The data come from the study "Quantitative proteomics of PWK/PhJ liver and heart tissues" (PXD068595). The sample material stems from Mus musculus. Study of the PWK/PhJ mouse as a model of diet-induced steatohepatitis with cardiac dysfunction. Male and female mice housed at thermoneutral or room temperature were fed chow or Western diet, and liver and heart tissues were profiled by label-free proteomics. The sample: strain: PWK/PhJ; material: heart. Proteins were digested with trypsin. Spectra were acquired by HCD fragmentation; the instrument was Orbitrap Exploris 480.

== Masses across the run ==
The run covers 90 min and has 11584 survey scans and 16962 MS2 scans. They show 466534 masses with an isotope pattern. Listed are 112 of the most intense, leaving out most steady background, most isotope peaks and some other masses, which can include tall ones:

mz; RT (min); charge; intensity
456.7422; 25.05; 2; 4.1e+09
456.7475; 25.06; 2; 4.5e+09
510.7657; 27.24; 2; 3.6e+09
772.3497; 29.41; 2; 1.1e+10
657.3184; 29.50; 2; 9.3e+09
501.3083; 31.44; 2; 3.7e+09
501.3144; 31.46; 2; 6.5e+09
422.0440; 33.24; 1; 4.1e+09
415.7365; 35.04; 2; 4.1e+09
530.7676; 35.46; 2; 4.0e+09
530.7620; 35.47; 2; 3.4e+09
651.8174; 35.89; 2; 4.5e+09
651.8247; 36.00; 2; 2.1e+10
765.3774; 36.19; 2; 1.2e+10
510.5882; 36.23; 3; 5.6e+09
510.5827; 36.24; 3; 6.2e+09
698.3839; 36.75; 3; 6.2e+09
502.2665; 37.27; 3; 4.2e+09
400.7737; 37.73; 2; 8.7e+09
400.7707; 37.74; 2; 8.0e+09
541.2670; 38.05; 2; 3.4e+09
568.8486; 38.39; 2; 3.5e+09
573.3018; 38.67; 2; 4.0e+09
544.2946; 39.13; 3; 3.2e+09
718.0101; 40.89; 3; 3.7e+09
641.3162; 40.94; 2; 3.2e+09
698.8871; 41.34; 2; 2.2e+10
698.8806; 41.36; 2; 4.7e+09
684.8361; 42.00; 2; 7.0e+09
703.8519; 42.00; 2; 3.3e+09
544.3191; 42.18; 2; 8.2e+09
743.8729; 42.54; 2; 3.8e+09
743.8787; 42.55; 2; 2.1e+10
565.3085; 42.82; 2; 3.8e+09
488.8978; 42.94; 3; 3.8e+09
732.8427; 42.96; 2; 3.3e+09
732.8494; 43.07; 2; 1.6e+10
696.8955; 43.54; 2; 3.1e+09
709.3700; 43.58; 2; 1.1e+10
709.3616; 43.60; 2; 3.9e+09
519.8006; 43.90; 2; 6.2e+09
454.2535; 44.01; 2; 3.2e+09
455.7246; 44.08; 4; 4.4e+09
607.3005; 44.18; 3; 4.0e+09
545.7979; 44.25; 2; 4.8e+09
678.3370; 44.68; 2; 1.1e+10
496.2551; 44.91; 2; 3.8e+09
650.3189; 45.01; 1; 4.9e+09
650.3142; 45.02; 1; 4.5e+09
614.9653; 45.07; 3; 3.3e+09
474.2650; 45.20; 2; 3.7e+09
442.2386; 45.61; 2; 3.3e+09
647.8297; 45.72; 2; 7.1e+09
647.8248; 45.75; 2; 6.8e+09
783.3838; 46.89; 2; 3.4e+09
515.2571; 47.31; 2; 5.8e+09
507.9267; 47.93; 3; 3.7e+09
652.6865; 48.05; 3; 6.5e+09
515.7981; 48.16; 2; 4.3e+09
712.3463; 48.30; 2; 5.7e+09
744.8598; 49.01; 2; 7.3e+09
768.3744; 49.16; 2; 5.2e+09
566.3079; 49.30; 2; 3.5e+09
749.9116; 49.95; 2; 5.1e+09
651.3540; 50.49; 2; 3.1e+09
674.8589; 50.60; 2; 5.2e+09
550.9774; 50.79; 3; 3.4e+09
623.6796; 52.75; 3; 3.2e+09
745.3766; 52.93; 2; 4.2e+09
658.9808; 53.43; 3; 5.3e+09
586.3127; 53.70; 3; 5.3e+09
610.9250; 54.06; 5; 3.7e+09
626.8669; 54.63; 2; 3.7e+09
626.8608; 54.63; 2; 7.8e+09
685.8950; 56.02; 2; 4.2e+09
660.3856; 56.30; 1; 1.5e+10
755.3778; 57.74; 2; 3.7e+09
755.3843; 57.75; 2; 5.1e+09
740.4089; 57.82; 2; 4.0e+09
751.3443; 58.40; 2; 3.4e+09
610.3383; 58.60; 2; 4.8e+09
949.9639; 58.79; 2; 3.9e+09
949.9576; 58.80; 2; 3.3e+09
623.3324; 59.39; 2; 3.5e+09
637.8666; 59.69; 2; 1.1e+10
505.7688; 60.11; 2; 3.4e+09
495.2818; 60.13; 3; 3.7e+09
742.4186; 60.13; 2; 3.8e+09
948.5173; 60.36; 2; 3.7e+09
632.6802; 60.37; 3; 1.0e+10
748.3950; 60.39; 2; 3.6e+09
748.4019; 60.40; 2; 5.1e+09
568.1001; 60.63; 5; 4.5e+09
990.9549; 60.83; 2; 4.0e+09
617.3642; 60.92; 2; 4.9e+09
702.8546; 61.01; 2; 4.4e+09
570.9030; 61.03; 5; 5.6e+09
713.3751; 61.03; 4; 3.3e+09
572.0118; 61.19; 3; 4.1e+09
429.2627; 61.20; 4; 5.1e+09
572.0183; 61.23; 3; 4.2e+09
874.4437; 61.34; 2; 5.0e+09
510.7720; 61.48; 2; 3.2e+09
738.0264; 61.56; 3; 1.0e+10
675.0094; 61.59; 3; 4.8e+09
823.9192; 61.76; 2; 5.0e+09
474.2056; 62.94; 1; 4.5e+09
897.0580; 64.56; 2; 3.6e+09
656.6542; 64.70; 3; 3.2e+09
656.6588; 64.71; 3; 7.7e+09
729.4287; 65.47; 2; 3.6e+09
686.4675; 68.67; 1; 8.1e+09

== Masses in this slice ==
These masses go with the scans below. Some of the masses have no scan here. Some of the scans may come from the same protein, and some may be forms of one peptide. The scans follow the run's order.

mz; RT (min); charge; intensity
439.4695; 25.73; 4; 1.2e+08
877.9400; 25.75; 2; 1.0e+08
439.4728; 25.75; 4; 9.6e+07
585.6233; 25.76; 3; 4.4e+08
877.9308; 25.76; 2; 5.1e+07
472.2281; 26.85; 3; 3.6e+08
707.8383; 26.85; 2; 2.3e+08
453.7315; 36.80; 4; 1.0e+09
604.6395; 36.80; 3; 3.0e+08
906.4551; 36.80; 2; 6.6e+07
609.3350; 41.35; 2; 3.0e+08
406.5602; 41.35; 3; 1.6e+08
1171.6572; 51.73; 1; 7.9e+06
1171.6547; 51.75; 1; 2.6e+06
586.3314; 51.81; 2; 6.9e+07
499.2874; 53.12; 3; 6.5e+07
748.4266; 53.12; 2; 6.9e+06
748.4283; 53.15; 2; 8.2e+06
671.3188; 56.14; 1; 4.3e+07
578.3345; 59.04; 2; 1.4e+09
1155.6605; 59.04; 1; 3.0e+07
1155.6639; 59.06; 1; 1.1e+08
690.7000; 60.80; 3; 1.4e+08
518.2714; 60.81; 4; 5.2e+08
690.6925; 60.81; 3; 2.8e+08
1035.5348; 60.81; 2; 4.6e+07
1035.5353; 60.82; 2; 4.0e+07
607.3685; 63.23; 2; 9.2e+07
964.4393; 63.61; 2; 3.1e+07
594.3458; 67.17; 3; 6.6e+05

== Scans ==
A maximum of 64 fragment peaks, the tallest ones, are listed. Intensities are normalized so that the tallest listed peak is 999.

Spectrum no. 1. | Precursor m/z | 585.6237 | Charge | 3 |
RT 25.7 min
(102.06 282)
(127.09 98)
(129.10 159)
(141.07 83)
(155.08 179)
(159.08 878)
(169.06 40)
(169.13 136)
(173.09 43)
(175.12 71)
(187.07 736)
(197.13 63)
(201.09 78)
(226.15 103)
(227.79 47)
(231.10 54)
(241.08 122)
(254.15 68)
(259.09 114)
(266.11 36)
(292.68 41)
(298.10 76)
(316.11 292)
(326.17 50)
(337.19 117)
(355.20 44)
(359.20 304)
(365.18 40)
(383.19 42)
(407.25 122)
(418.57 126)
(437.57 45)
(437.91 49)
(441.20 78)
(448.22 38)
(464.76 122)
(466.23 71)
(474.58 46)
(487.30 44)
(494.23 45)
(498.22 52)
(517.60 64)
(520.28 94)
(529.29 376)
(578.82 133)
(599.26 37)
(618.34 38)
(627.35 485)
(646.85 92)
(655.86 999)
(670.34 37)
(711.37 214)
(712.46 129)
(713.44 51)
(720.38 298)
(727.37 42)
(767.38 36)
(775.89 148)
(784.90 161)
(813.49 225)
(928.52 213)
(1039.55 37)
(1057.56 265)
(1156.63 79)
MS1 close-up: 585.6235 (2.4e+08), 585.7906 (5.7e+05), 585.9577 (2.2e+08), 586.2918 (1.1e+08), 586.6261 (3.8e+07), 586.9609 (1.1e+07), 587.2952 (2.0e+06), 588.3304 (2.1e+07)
Explained peaks: 175.12: y1, 359.20: y3, 487.30: y4, 292.68: y5(2+), 813.49: y7, 407.25: y7(2+), 928.52: y8, 464.76: y8(2+), 1057.56: y9, 529.29: y9(2+), 1156.63: y10, 578.82: y10(2+), 627.35: y11(2+), 655.86: y12(2+), 720.38: y13(2+), 784.90: y14(2+), 187.07: b2, 316.11: b3, 1039.55: y9-18, 520.28: y9-18(2+), 618.34: y11-18(2+), 646.85: y12-18(2+), 711.37: y13-18(2+), 775.89: y14-18(2+), 169.06: b2-18, 298.10: b3-18, 159.08: a2, 127.09: internal-GP-28, 155.08: internal-GP, 169.13: internal-PV-28, 173.09: internal-AE-28, 197.13: internal-PV, 201.09: internal-AE, 226.15: internal-KP, 231.10: internal-EE-28, 241.08: internal-EE-18, 254.15: internal-GPV, 259.09: internal-EE, 326.17: internal-PVE, 383.19: internal-EGPV, 441.20: internal-PVED, 670.34: internal-PVEDTK, 102.06: immonium E
Proposed sequence: DAEEGPVEDTKPKPSR
Posterior probability: 0.99
Next best: n/a
Source protein: Troponin T, cardiac muscle (Tnnt2, P50752)

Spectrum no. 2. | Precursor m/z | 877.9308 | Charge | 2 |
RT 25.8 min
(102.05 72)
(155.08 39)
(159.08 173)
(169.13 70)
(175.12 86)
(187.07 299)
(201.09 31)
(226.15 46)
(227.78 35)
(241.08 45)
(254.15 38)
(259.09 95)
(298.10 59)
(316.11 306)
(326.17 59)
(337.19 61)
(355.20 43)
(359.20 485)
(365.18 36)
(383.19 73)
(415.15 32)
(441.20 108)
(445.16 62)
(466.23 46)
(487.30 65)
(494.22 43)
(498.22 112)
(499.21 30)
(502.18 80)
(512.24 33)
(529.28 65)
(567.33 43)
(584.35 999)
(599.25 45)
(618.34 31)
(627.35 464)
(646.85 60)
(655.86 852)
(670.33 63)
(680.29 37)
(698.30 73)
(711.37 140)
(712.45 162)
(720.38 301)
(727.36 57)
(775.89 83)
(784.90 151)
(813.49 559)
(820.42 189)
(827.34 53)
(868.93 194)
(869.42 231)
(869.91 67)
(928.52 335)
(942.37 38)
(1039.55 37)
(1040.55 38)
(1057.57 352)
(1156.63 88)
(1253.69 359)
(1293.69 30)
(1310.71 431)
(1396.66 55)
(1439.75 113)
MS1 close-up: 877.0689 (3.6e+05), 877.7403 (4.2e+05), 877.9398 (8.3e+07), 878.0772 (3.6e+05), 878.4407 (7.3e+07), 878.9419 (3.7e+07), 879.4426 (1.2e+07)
Same neutral mass as scan 1, at another charge and at about the same time. Recurring here: scan 1's y8, y9, y9(2+), y10, y11(2+), y12(2+), y13(2+) and y14(2+).
Explained peaks: 175.12: y1, 359.20: y3, 487.30: y4, 584.35: y5, 712.45: y6, 813.49: y7, 928.52: y8, 1057.57: y9, 529.28: y9(2+), 1156.63: y10, 1253.69: y11, 627.35: y11(2+), 1310.71: y12, 655.86: y12(2+), 1439.75: y13, 720.38: y13(2+), 784.90: y14(2+), 820.42: y15(2+), 187.07: b2, 316.11: b3, 445.16: b4, 502.18: b5, 698.30: b7, 827.34: b8, 942.37: b9, 1396.66: b13, 567.33: y5-17, 1039.55: y9-18, 1040.55: y9-17, 618.34: y11-18(2+), 1293.69: y12-17, 646.85: y12-18(2+), 711.37: y13-18(2+), 775.89: y14-18(2+), 298.10: b3-18, 680.29: b7-18, 159.08: a2, 868.93: precursor-18(2+), 869.42: precursor-17(2+), 155.08: internal-GP, 201.09: internal-AE, 226.15: internal-KP, 241.08: internal-EE-18, 254.15: internal-GPV, 259.09: internal-EE, 326.17: internal-PVE, 383.19: internal-EGPV, 441.20: internal-PVED, 102.05: immonium E
Proposed sequence: DAEEGPVEDTKPKPSR
Posterior probability: 0.99
Next best: n/a
Source protein: Troponin T, cardiac muscle (Tnnt2, P50752)

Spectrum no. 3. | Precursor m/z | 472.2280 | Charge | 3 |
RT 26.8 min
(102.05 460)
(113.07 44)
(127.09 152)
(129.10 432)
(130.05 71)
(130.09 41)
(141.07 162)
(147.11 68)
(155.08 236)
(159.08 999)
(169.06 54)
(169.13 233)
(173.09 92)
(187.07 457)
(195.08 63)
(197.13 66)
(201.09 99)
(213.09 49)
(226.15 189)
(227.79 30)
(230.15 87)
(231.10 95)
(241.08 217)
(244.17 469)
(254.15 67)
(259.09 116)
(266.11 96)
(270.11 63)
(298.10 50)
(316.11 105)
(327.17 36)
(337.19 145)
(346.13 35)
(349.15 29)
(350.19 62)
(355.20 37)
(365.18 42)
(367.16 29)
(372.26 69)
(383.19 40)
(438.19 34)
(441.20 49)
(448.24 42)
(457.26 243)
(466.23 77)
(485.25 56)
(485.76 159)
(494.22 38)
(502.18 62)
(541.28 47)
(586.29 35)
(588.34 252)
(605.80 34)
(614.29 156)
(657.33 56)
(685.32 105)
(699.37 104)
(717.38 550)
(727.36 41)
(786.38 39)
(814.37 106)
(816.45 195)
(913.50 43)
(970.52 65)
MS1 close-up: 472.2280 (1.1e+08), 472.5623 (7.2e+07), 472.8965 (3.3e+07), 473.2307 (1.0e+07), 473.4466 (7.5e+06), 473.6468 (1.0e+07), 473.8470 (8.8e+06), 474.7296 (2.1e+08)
Compared with scan 2, the neutral mass is about 340.18 Da lighter. Shared peaks include that scan's b2, b3 and b5. Moved by the same mass: scan 2's y4 to 147.11 (y1 here), y5 to 244.17 (y2 here), y6 to 372.26 (y3 here), y8 to 588.34 (y5 here), y9 to 717.38 (y6 here).
Explained peaks: 147.11: y1, 244.17: y2, 372.26: y3, 588.34: y5, 717.38: y6, 816.45: y7, 913.50: y8, 457.26: y8(2+), 970.52: y9, 485.76: y9(2+), 187.07: b2, 316.11: b3, 502.18: b5, 129.10: y1-18, 130.09: y1-17, 226.15: y2-18, 699.37: y6-18, 350.19: y6-18(2+), 541.28: y10-18(2+), 605.80: y11-18(2+), 169.06: b2-18, 298.10: b3-18, 159.08: a2, 127.09: internal-GP-28, 155.08: internal-GP, 169.13: internal-PV-28, 173.09: internal-AE-28, 197.13: internal-PV, 201.09: internal-AE, 230.15: internal-TK, 231.10: internal-EE-28, 241.08: internal-EE-18, 254.15: internal-GPV, 259.09: internal-EE, 346.13: internal-EDT, 383.19: internal-EGPV, 441.20: internal-PVED, 102.05: immonium E
Proposed sequence: DAEEGPVEDTKPK
Posterior probability: 0.99
Next best: n/a
Source protein: Troponin T, cardiac muscle (Tnnt2, P50752)

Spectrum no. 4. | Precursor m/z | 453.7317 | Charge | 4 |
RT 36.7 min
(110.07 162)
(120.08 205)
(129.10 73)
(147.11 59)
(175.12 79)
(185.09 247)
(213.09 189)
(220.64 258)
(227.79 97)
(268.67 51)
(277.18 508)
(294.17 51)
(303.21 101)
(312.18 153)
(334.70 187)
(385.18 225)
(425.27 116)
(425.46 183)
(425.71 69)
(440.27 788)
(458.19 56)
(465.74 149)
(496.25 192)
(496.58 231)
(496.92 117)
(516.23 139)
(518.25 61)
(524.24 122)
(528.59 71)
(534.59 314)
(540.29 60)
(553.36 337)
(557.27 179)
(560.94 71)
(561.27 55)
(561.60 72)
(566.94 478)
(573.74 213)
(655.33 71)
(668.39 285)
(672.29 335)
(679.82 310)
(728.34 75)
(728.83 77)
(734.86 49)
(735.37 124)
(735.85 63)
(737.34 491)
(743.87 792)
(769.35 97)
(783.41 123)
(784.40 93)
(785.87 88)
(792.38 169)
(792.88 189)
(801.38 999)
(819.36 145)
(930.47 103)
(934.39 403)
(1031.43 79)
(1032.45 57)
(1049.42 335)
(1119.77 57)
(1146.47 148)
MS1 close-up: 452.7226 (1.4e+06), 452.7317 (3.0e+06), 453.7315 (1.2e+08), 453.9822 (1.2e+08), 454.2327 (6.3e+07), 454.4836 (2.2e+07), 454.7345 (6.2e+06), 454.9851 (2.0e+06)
Explained peaks: 147.11: y1, 303.21: y2, 440.27: y3, 220.64: y3(2+), 553.36: y4, 277.18: y4(2+), 668.39: y5, 334.70: y5(2+), 783.41: y6, 930.47: y7, 465.74: y7(2+), 743.87: y12(2+), 496.25: y12(3+), 801.38: y13(2+), 534.59: y13(3+), 566.94: y14(3+), 425.46: y14(4+), 129.10: y1-18, 268.67: y4-17(2+), 734.86: y12-18(2+), 735.37: y12-17(2+), 792.38: y13-18(2+), 792.88: y13-17(2+), 185.09: internal-PD-28, 213.09: internal-PD, 294.17: internal-HR, 110.07: immonium H, 120.08: immonium F, 425.71: y14(4+) iso1
Proposed sequence: IPDGERVDFDDIHRK
Posterior probability: 0.99
Next best: n/a
Source protein: Troponin T, cardiac muscle (Tnnt2, P50752)

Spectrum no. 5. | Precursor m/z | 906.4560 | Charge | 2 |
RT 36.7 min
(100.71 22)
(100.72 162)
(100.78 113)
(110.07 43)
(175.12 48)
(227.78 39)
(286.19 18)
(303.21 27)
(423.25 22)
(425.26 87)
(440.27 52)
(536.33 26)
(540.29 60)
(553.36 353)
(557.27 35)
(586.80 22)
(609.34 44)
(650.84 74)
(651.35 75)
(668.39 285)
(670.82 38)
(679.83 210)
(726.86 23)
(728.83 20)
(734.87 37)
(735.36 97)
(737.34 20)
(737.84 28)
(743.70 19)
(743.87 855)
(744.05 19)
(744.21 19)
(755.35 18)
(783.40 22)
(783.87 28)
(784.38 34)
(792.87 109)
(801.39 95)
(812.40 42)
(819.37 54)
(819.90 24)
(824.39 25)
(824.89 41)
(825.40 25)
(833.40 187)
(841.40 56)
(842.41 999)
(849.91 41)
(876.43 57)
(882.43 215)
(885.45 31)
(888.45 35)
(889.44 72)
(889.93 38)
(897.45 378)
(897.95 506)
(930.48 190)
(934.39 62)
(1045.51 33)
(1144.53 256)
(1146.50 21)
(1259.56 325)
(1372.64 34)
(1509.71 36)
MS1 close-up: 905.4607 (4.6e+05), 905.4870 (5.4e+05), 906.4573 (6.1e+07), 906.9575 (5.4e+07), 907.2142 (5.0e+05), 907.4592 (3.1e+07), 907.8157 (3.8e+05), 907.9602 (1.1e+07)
Same neutral mass as scan 4, in a different charge state and at about the same time. Shared peaks include scan 4's y2, y3, y4, y5, y6, y7, y12(2+) and y13(2+).
Explained peaks: 303.21: y2, 440.27: y3, 553.36: y4, 668.39: y5, 783.40: y6, 930.48: y7, 1045.51: y8, 650.84: y10(2+), 743.87: y12(2+), 801.39: y13(2+), 849.91: y14(2+), 882.43: b8, 1144.53: b10, 1259.56: b11, 1372.64: b12, 1509.71: b13, 755.35: b13(2+), 833.40: b14(2+), 286.19: y2-17, 423.25: y3-17, 536.33: y4-17, 734.87: y12-18(2+), 735.36: y12-17(2+), 792.87: y13-17(2+), 841.40: y14-17(2+), 824.39: b14-18(2+), 824.89: b14-17(2+), 897.45: precursor-18(2+), 897.95: precursor-17(2+), 110.07: immonium H
Proposed sequence: IPDGERVDFDDIHRK
Posterior probability: 0.99
Next best: n/a
Source protein: Troponin T, cardiac muscle (Tnnt2, P50752)

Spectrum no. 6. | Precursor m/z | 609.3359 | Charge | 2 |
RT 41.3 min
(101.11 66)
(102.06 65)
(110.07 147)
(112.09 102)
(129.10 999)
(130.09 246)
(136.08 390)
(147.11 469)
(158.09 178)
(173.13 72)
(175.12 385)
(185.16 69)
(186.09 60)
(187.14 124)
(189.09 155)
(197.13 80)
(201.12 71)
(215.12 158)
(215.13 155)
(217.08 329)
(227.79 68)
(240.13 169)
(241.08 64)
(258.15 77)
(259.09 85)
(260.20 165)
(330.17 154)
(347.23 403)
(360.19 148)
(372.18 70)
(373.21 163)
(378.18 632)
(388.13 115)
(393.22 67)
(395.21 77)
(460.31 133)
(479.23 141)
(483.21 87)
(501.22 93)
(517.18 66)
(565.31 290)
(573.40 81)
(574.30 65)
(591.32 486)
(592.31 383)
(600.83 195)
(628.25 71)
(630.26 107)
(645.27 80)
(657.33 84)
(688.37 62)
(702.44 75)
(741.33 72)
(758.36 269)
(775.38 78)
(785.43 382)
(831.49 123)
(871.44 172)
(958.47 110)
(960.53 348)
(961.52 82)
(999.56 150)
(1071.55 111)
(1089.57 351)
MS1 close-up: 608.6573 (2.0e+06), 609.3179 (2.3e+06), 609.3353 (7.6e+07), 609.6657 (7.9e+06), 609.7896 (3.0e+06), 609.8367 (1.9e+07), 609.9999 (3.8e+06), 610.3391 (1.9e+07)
Explained peaks: 147.11: y1, 260.20: y2, 347.23: y3, 460.31: y4, 573.40: y5, 702.44: y6, 831.49: y7, 960.53: y8, 1089.57: y9, 258.15: b2, 645.27: b5, 758.36: b6, 871.44: b7, 958.47: b8, 1071.55: b9, 129.10: y1-18, 130.09: y1-17, 240.13: b2-18, 628.25: b5-17, 741.33: b6-17, 101.11: a1, 600.83: precursor-17(2+), 372.18: internal-EEL, 388.13: internal-EEE, 501.22: internal-EEEL, 517.18: internal-EEEE, 102.06: immonium E
Proposed sequence: KEEEELISLK
Posterior probability: 0.99
Next best: n/a
Source protein: Troponin T, cardiac muscle (Tnnt2, P50752)

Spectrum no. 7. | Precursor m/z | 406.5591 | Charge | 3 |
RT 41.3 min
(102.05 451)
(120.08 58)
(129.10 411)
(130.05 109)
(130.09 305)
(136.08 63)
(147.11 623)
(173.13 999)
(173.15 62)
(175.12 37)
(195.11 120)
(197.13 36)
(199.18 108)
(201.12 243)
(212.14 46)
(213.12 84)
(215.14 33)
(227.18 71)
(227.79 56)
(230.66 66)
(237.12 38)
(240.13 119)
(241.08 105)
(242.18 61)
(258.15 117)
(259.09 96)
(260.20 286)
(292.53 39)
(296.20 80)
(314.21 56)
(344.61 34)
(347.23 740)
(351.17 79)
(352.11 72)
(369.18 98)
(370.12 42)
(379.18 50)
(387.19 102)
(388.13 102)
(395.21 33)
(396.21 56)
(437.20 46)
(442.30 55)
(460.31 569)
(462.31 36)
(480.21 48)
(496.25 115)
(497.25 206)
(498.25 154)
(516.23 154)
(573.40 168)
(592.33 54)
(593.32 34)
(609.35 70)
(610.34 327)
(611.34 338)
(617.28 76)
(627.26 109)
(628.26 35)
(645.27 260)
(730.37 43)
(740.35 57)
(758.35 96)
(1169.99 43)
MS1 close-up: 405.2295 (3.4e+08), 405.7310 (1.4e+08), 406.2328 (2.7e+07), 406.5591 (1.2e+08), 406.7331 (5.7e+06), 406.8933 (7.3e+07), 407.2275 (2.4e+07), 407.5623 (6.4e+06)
Same neutral mass as scan 6, at another charge and at about the same time. The peaks in common include scan 6's b2, b5, b6, y1, y2, y3, y4 and y5.
Explained peaks: 147.11: y1, 260.20: y2, 347.23: y3, 460.31: y4, 230.66: y4(2+), 573.40: y5, 258.15: b2, 387.19: b3, 516.23: b4, 645.27: b5, 758.35: b6, 129.10: y1-18, 130.09: y1-17, 242.18: y2-18, 442.30: y4-18, 240.13: b2-18, 369.18: b3-18, 627.26: b5-18, 628.26: b5-17, 740.35: b6-18, 617.28: a5, 730.37: a6, 173.13: internal-IS-28, 199.18: internal-LI-28, 201.12: internal-IS, 227.18: internal-LI, 241.08: internal-EE-18, 259.09: internal-EE, 296.20: internal-LIS-18, 314.21: internal-LIS, 370.12: internal-EEE-18, 388.13: internal-EEE, 102.05: immonium E
Proposed sequence: KEEEELISLK
Posterior probability: 0.99
Next best: n/a
Source protein: Troponin T, cardiac muscle (Tnnt2, P50752)

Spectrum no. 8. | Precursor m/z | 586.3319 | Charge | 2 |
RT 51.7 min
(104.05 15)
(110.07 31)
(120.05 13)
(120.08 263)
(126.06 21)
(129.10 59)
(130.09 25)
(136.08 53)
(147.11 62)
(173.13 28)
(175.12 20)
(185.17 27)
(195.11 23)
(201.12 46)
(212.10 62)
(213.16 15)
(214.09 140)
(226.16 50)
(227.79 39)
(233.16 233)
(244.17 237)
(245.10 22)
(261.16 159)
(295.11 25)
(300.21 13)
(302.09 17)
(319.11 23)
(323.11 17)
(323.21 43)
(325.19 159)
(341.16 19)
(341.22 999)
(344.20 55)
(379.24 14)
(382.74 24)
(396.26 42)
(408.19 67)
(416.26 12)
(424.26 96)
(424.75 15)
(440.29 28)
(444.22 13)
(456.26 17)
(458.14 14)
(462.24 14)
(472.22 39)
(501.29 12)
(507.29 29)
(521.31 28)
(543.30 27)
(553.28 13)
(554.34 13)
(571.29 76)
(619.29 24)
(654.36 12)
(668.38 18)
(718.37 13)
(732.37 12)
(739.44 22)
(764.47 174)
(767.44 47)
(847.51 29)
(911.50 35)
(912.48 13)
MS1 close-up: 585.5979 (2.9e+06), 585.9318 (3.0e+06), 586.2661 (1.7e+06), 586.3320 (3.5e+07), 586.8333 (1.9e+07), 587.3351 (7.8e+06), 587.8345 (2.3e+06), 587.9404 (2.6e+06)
Explained peaks: 147.11: y1, 244.17: y2, 341.22: y3, 440.29: y4, 764.47: y7, 382.74: y7(2+), 911.50: y8, 456.26: y8(2+), 261.16: b2, 408.19: b3, 619.29: b5, 732.37: b6, 129.10: y1-18, 130.09: y1-17, 226.16: y2-18, 323.21: y3-18, 847.51: y8-64, 424.26: y8-64(2+), 344.20: b3-64, 668.38: b6-64, 767.44: b7-64, 233.16: a2, 185.17: internal-LV-28, 195.11: internal-PP, 212.10: internal-PN, 213.16: internal-LV, 245.10: internal-M(+15.99)P, 295.11: internal-FM(+15.99), 325.19: internal-PNL, 472.22: internal-M(+15.99)PNL, 521.31: internal-PNLVP, 104.05: immonium M, 120.08: immonium F
Proposed sequence: LFM(+15.99)PNLVPPK
Posterior probability: 0.99
Next best: n/a
Source protein: Troponin T, cardiac muscle (Tnnt2, P50752)

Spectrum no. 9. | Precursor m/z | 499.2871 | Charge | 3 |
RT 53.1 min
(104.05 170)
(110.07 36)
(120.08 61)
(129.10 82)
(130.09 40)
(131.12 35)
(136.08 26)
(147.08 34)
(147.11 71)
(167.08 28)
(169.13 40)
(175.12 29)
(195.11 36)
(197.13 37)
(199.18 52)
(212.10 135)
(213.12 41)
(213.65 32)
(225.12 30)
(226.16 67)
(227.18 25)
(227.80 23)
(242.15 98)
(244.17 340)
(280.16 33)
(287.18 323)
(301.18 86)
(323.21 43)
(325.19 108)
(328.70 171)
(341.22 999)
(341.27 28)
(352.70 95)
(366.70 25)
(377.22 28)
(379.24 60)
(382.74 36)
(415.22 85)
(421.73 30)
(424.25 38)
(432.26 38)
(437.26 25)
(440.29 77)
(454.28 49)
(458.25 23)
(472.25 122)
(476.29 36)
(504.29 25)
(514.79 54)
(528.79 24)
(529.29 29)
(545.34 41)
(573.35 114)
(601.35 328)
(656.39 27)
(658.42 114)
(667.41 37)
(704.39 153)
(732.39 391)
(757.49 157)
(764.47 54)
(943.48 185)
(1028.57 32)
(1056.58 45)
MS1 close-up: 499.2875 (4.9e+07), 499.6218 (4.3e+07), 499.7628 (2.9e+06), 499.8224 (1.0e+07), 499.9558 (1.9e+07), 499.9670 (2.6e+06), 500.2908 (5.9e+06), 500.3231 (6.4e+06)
Relative to scan 8, this peptide measures about 324.19 Da heavier. Recurring here: that scan's y1, y2, y3, y4, y7 and y7(2+). Shifted by that mass: that scan's b3 to 732.39 (b6 here), b5 to 943.48 (b8 here), b6 to 1056.58 (b9 here).
Explained peaks: 147.11: y1, 244.17: y2, 341.22: y3, 440.29: y4, 667.41: y6, 764.47: y7, 382.74: y7(2+), 656.39: y11(2+), 454.28: b4, 601.35: b5, 301.18: b5(2+), 732.39: b6, 366.70: b6(2+), 415.22: b7(2+), 943.48: b8, 472.25: b8(2+), 1056.58: b9, 528.79: b9(2+), 129.10: y1-18, 130.09: y1-17, 226.16: y2-18, 323.21: y3-18, 167.08: b2-18, 437.26: b4-17, 573.35: a5, 704.39: a6, 1028.57: a9, 169.13: internal-VP-28, 195.11: internal-PP, 197.13: internal-VP, 212.10: internal-PN, 325.19: internal-PNL, 424.25: internal-PNLV, 104.05: immonium M, 120.08: immonium F, 529.29: b9(2+) iso1
Proposed sequence: PSRLFMPNLVPPK
Posterior probability: 0.99
Next best: n/a
Source protein: Troponin T, cardiac muscle (Tnnt2, P50752)

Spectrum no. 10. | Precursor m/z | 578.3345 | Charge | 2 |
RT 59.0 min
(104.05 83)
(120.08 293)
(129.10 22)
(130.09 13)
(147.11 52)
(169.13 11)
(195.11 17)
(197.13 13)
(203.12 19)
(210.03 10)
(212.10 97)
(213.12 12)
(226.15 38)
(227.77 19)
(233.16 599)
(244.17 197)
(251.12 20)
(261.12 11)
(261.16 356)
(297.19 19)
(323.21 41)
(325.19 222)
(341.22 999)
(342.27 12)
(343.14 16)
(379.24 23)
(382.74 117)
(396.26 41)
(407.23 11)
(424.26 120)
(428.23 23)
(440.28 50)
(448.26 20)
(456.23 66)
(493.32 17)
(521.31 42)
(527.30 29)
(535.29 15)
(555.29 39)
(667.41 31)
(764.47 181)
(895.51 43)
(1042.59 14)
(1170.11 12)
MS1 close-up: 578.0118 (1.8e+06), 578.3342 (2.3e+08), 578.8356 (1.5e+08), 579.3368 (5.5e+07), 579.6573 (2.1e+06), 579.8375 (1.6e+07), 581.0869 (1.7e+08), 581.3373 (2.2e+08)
Relative to scan 8, this peptide measures about 15.99 Da lighter. Recurring here: scan 8's b2, y1, y2, y3, y4, y7 and y7(2+). Moved by the same mass, divided by the ion's charge: scan 8's y8 to 895.51, y8(2+) to 448.26.
Explained peaks: 147.11: y1, 244.17: y2, 341.22: y3, 440.28: y4, 667.41: y6, 764.47: y7, 382.74: y7(2+), 895.51: y8, 448.26: y8(2+), 261.16: b2, 129.10: y1-18, 130.09: y1-17, 226.15: y2-18, 323.21: y3-18, 233.16: a2, 169.13: internal-VP-28, 195.11: internal-PP, 197.13: internal-VP, 212.10: internal-PN, 325.19: internal-PNL, 343.14: internal-MPN, 424.26: internal-PNLV, 456.23: internal-MPNL, 521.31: internal-PNLVP, 104.05: immonium M, 120.08: immonium F
Proposed sequence: LFMPNLVPPK
Posterior probability: 0.99
Next best: n/a
Source protein: Troponin T, cardiac muscle (Tnnt2, P50752)

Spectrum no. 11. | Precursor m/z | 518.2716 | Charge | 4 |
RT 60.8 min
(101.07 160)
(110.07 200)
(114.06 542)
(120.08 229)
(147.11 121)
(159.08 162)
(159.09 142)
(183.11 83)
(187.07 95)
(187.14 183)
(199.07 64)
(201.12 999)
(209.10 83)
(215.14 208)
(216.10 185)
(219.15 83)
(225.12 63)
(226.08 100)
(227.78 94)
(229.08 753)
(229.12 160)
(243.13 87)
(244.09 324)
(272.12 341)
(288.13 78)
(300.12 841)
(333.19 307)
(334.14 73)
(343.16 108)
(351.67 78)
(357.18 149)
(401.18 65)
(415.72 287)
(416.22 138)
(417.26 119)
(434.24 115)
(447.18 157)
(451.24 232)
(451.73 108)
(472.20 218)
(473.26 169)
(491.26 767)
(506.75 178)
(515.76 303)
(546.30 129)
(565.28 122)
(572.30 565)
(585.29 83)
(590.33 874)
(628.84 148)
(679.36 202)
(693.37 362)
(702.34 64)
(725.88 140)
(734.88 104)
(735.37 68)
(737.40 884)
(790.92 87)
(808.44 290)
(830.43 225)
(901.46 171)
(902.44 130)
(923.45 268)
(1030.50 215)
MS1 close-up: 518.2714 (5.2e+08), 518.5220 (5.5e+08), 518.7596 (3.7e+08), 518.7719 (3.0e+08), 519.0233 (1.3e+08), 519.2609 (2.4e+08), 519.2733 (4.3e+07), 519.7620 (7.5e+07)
Explained peaks: 147.11: y1, 417.26: y3, 546.30: y4, 693.37: y5, 830.43: y6, 415.72: y6(2+), 901.46: y7, 451.24: y7(2+), 1030.50: y8, 515.76: y8(2+), 572.30: y9(2+), 628.84: y10(2+), 679.36: y11(2+), 229.12: b2, 343.16: b3, 472.20: b4, 585.29: b5, 506.75: y8-18(2+), 734.88: y12-17(2+), 790.92: y13-18(2+), 201.12: a2, 357.18: internal-LNE, 101.07: immonium Q, 110.07: immonium H, 120.08: immonium F
Proposed sequence: DLNELQTLIEAHFENRK
Posterior probability: 0.99
Next best: n/a
Source protein: Troponin T, cardiac muscle (Tnnt2, P50752)

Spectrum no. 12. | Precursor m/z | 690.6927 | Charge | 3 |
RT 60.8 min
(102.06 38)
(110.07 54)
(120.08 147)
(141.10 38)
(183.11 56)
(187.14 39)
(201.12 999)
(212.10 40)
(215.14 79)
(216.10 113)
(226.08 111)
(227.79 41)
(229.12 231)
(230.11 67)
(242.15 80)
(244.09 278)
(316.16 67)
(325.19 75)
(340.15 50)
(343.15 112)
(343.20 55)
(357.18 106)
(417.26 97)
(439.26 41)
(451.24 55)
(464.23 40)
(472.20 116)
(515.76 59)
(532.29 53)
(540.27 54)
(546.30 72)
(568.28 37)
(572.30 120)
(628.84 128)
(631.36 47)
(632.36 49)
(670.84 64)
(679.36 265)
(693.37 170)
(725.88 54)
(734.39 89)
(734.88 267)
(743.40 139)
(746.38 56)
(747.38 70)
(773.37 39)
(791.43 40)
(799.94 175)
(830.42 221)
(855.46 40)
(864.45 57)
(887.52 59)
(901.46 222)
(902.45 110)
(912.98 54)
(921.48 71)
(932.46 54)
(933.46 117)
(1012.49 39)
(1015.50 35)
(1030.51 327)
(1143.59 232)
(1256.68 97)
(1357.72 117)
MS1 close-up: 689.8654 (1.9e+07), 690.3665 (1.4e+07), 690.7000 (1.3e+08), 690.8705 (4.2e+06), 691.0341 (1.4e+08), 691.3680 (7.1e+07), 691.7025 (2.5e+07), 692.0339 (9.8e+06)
The same neutral mass as scan 11, in a different charge state and at about the same time. Shared peaks include scan 11's y6, y7, y7(2+), y8, y8(2+), y9(2+), y10(2+) and y11(2+).
Explained peaks: 417.26: y3, 546.30: y4, 693.37: y5, 830.42: y6, 901.46: y7, 451.24: y7(2+), 1030.51: y8, 515.76: y8(2+), 1143.59: y9, 572.30: y9(2+), 1256.68: y10, 628.84: y10(2+), 1357.72: y11, 679.36: y11(2+), 743.40: y12(2+), 799.94: y13(2+), 864.45: y14(2+), 921.48: y15(2+), 229.12: b2, 472.20: b4, 1012.49: y8-18, 734.39: y12-18(2+), 734.88: y12-17(2+), 791.43: y13-17(2+), 855.46: y14-18(2+), 912.98: y15-17(2+), 201.12: a2, 187.14: internal-TL-28, 212.10: internal-QT-18, 215.14: internal-TL, 216.10: internal-NE-28, 226.08: internal-NE-18, 230.11: internal-QT, 242.15: internal-LQ, 244.09: internal-NE, 325.19: internal-LQT-18, 343.20: internal-LQT, 357.18: internal-LNE, 102.06: immonium E, 110.07: immonium H, 120.08: immonium F
Proposed sequence: DLNELQTLIEAHFENRK
Posterior probability: 0.99
Next best: n/a
Source protein: Troponin T, cardiac muscle (Tnnt2, P50752)

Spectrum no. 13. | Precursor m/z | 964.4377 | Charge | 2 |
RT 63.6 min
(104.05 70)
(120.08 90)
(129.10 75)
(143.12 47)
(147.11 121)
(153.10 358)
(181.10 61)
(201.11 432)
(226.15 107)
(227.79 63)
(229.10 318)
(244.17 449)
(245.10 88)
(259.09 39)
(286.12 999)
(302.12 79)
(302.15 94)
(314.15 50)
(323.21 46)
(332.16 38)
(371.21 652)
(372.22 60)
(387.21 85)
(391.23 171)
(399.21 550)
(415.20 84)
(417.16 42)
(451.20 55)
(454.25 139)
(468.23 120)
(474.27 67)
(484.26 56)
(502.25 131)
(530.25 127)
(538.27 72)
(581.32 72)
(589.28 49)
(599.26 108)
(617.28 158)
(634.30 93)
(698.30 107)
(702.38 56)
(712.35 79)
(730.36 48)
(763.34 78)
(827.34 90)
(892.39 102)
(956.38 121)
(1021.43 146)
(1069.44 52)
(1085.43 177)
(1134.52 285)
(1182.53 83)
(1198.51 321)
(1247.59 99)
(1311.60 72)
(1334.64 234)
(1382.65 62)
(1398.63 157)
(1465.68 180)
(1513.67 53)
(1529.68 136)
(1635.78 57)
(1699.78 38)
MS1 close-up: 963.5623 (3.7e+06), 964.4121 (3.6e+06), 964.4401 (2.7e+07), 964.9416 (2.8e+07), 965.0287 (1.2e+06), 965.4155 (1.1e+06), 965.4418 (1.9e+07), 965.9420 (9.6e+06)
Explained peaks: none made
Proposed sequence: unidentified

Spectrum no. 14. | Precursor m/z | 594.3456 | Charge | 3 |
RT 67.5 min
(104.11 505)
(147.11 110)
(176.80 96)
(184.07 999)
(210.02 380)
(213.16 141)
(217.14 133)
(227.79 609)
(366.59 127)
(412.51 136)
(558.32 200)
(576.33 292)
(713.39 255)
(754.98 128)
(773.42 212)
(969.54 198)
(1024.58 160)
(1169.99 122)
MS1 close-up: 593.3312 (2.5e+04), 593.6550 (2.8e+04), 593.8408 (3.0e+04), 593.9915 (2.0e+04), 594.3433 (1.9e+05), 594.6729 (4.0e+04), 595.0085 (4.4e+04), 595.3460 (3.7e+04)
Explained peaks: none made
Proposed sequence: not identified

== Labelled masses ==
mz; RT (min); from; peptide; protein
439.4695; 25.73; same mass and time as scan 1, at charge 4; DAEEGPVEDTKPKPSR; Tnnt2
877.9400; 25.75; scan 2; DAEEGPVEDTKPKPSR; Tnnt2
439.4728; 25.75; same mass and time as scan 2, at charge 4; DAEEGPVEDTKPKPSR; Tnnt2
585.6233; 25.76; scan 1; DAEEGPVEDTKPKPSR; Tnnt2
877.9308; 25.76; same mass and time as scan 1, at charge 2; DAEEGPVEDTKPKPSR; Tnnt2
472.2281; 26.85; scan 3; DAEEGPVEDTKPK; Tnnt2
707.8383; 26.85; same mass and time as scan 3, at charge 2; DAEEGPVEDTKPK; Tnnt2
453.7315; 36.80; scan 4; IPDGERVDFDDIHRK; Tnnt2
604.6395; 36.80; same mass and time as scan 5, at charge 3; IPDGERVDFDDIHRK; Tnnt2
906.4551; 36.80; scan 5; IPDGERVDFDDIHRK; Tnnt2
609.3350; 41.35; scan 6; KEEEELISLK; Tnnt2
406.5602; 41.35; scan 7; KEEEELISLK; Tnnt2
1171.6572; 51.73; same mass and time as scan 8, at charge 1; LFM(+15.99)PNLVPPK; Tnnt2
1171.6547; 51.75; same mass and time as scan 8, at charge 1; LFM(+15.99)PNLVPPK; Tnnt2
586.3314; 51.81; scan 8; LFM(+15.99)PNLVPPK; Tnnt2
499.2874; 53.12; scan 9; PSRLFMPNLVPPK; Tnnt2
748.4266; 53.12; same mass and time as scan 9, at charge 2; PSRLFMPNLVPPK; Tnnt2
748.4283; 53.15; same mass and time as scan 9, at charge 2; PSRLFMPNLVPPK; Tnnt2
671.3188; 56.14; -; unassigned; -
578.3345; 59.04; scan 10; LFMPNLVPPK; Tnnt2
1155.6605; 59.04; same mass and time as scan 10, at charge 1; LFMPNLVPPK; Tnnt2
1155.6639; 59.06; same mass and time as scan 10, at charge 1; LFMPNLVPPK; Tnnt2
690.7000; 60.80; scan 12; DLNELQTLIEAHFENRK; Tnnt2
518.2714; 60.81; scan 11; DLNELQTLIEAHFENRK; Tnnt2
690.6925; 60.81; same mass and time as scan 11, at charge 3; DLNELQTLIEAHFENRK; Tnnt2
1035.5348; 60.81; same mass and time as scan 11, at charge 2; DLNELQTLIEAHFENRK; Tnnt2
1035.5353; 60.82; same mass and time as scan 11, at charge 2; DLNELQTLIEAHFENRK; Tnnt2
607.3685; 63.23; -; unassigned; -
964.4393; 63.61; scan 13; unassigned; -
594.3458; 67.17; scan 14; unassigned; -

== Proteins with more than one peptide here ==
- Scans 1, 2, 3, 4, 5, 6, 7, 8, 9, 10, 11 and 12: 7 peptides of Troponin T, cardiac muscle (Tnnt2, P50752). These scans cover residues 66-106 and 111-137 of its 301 residues.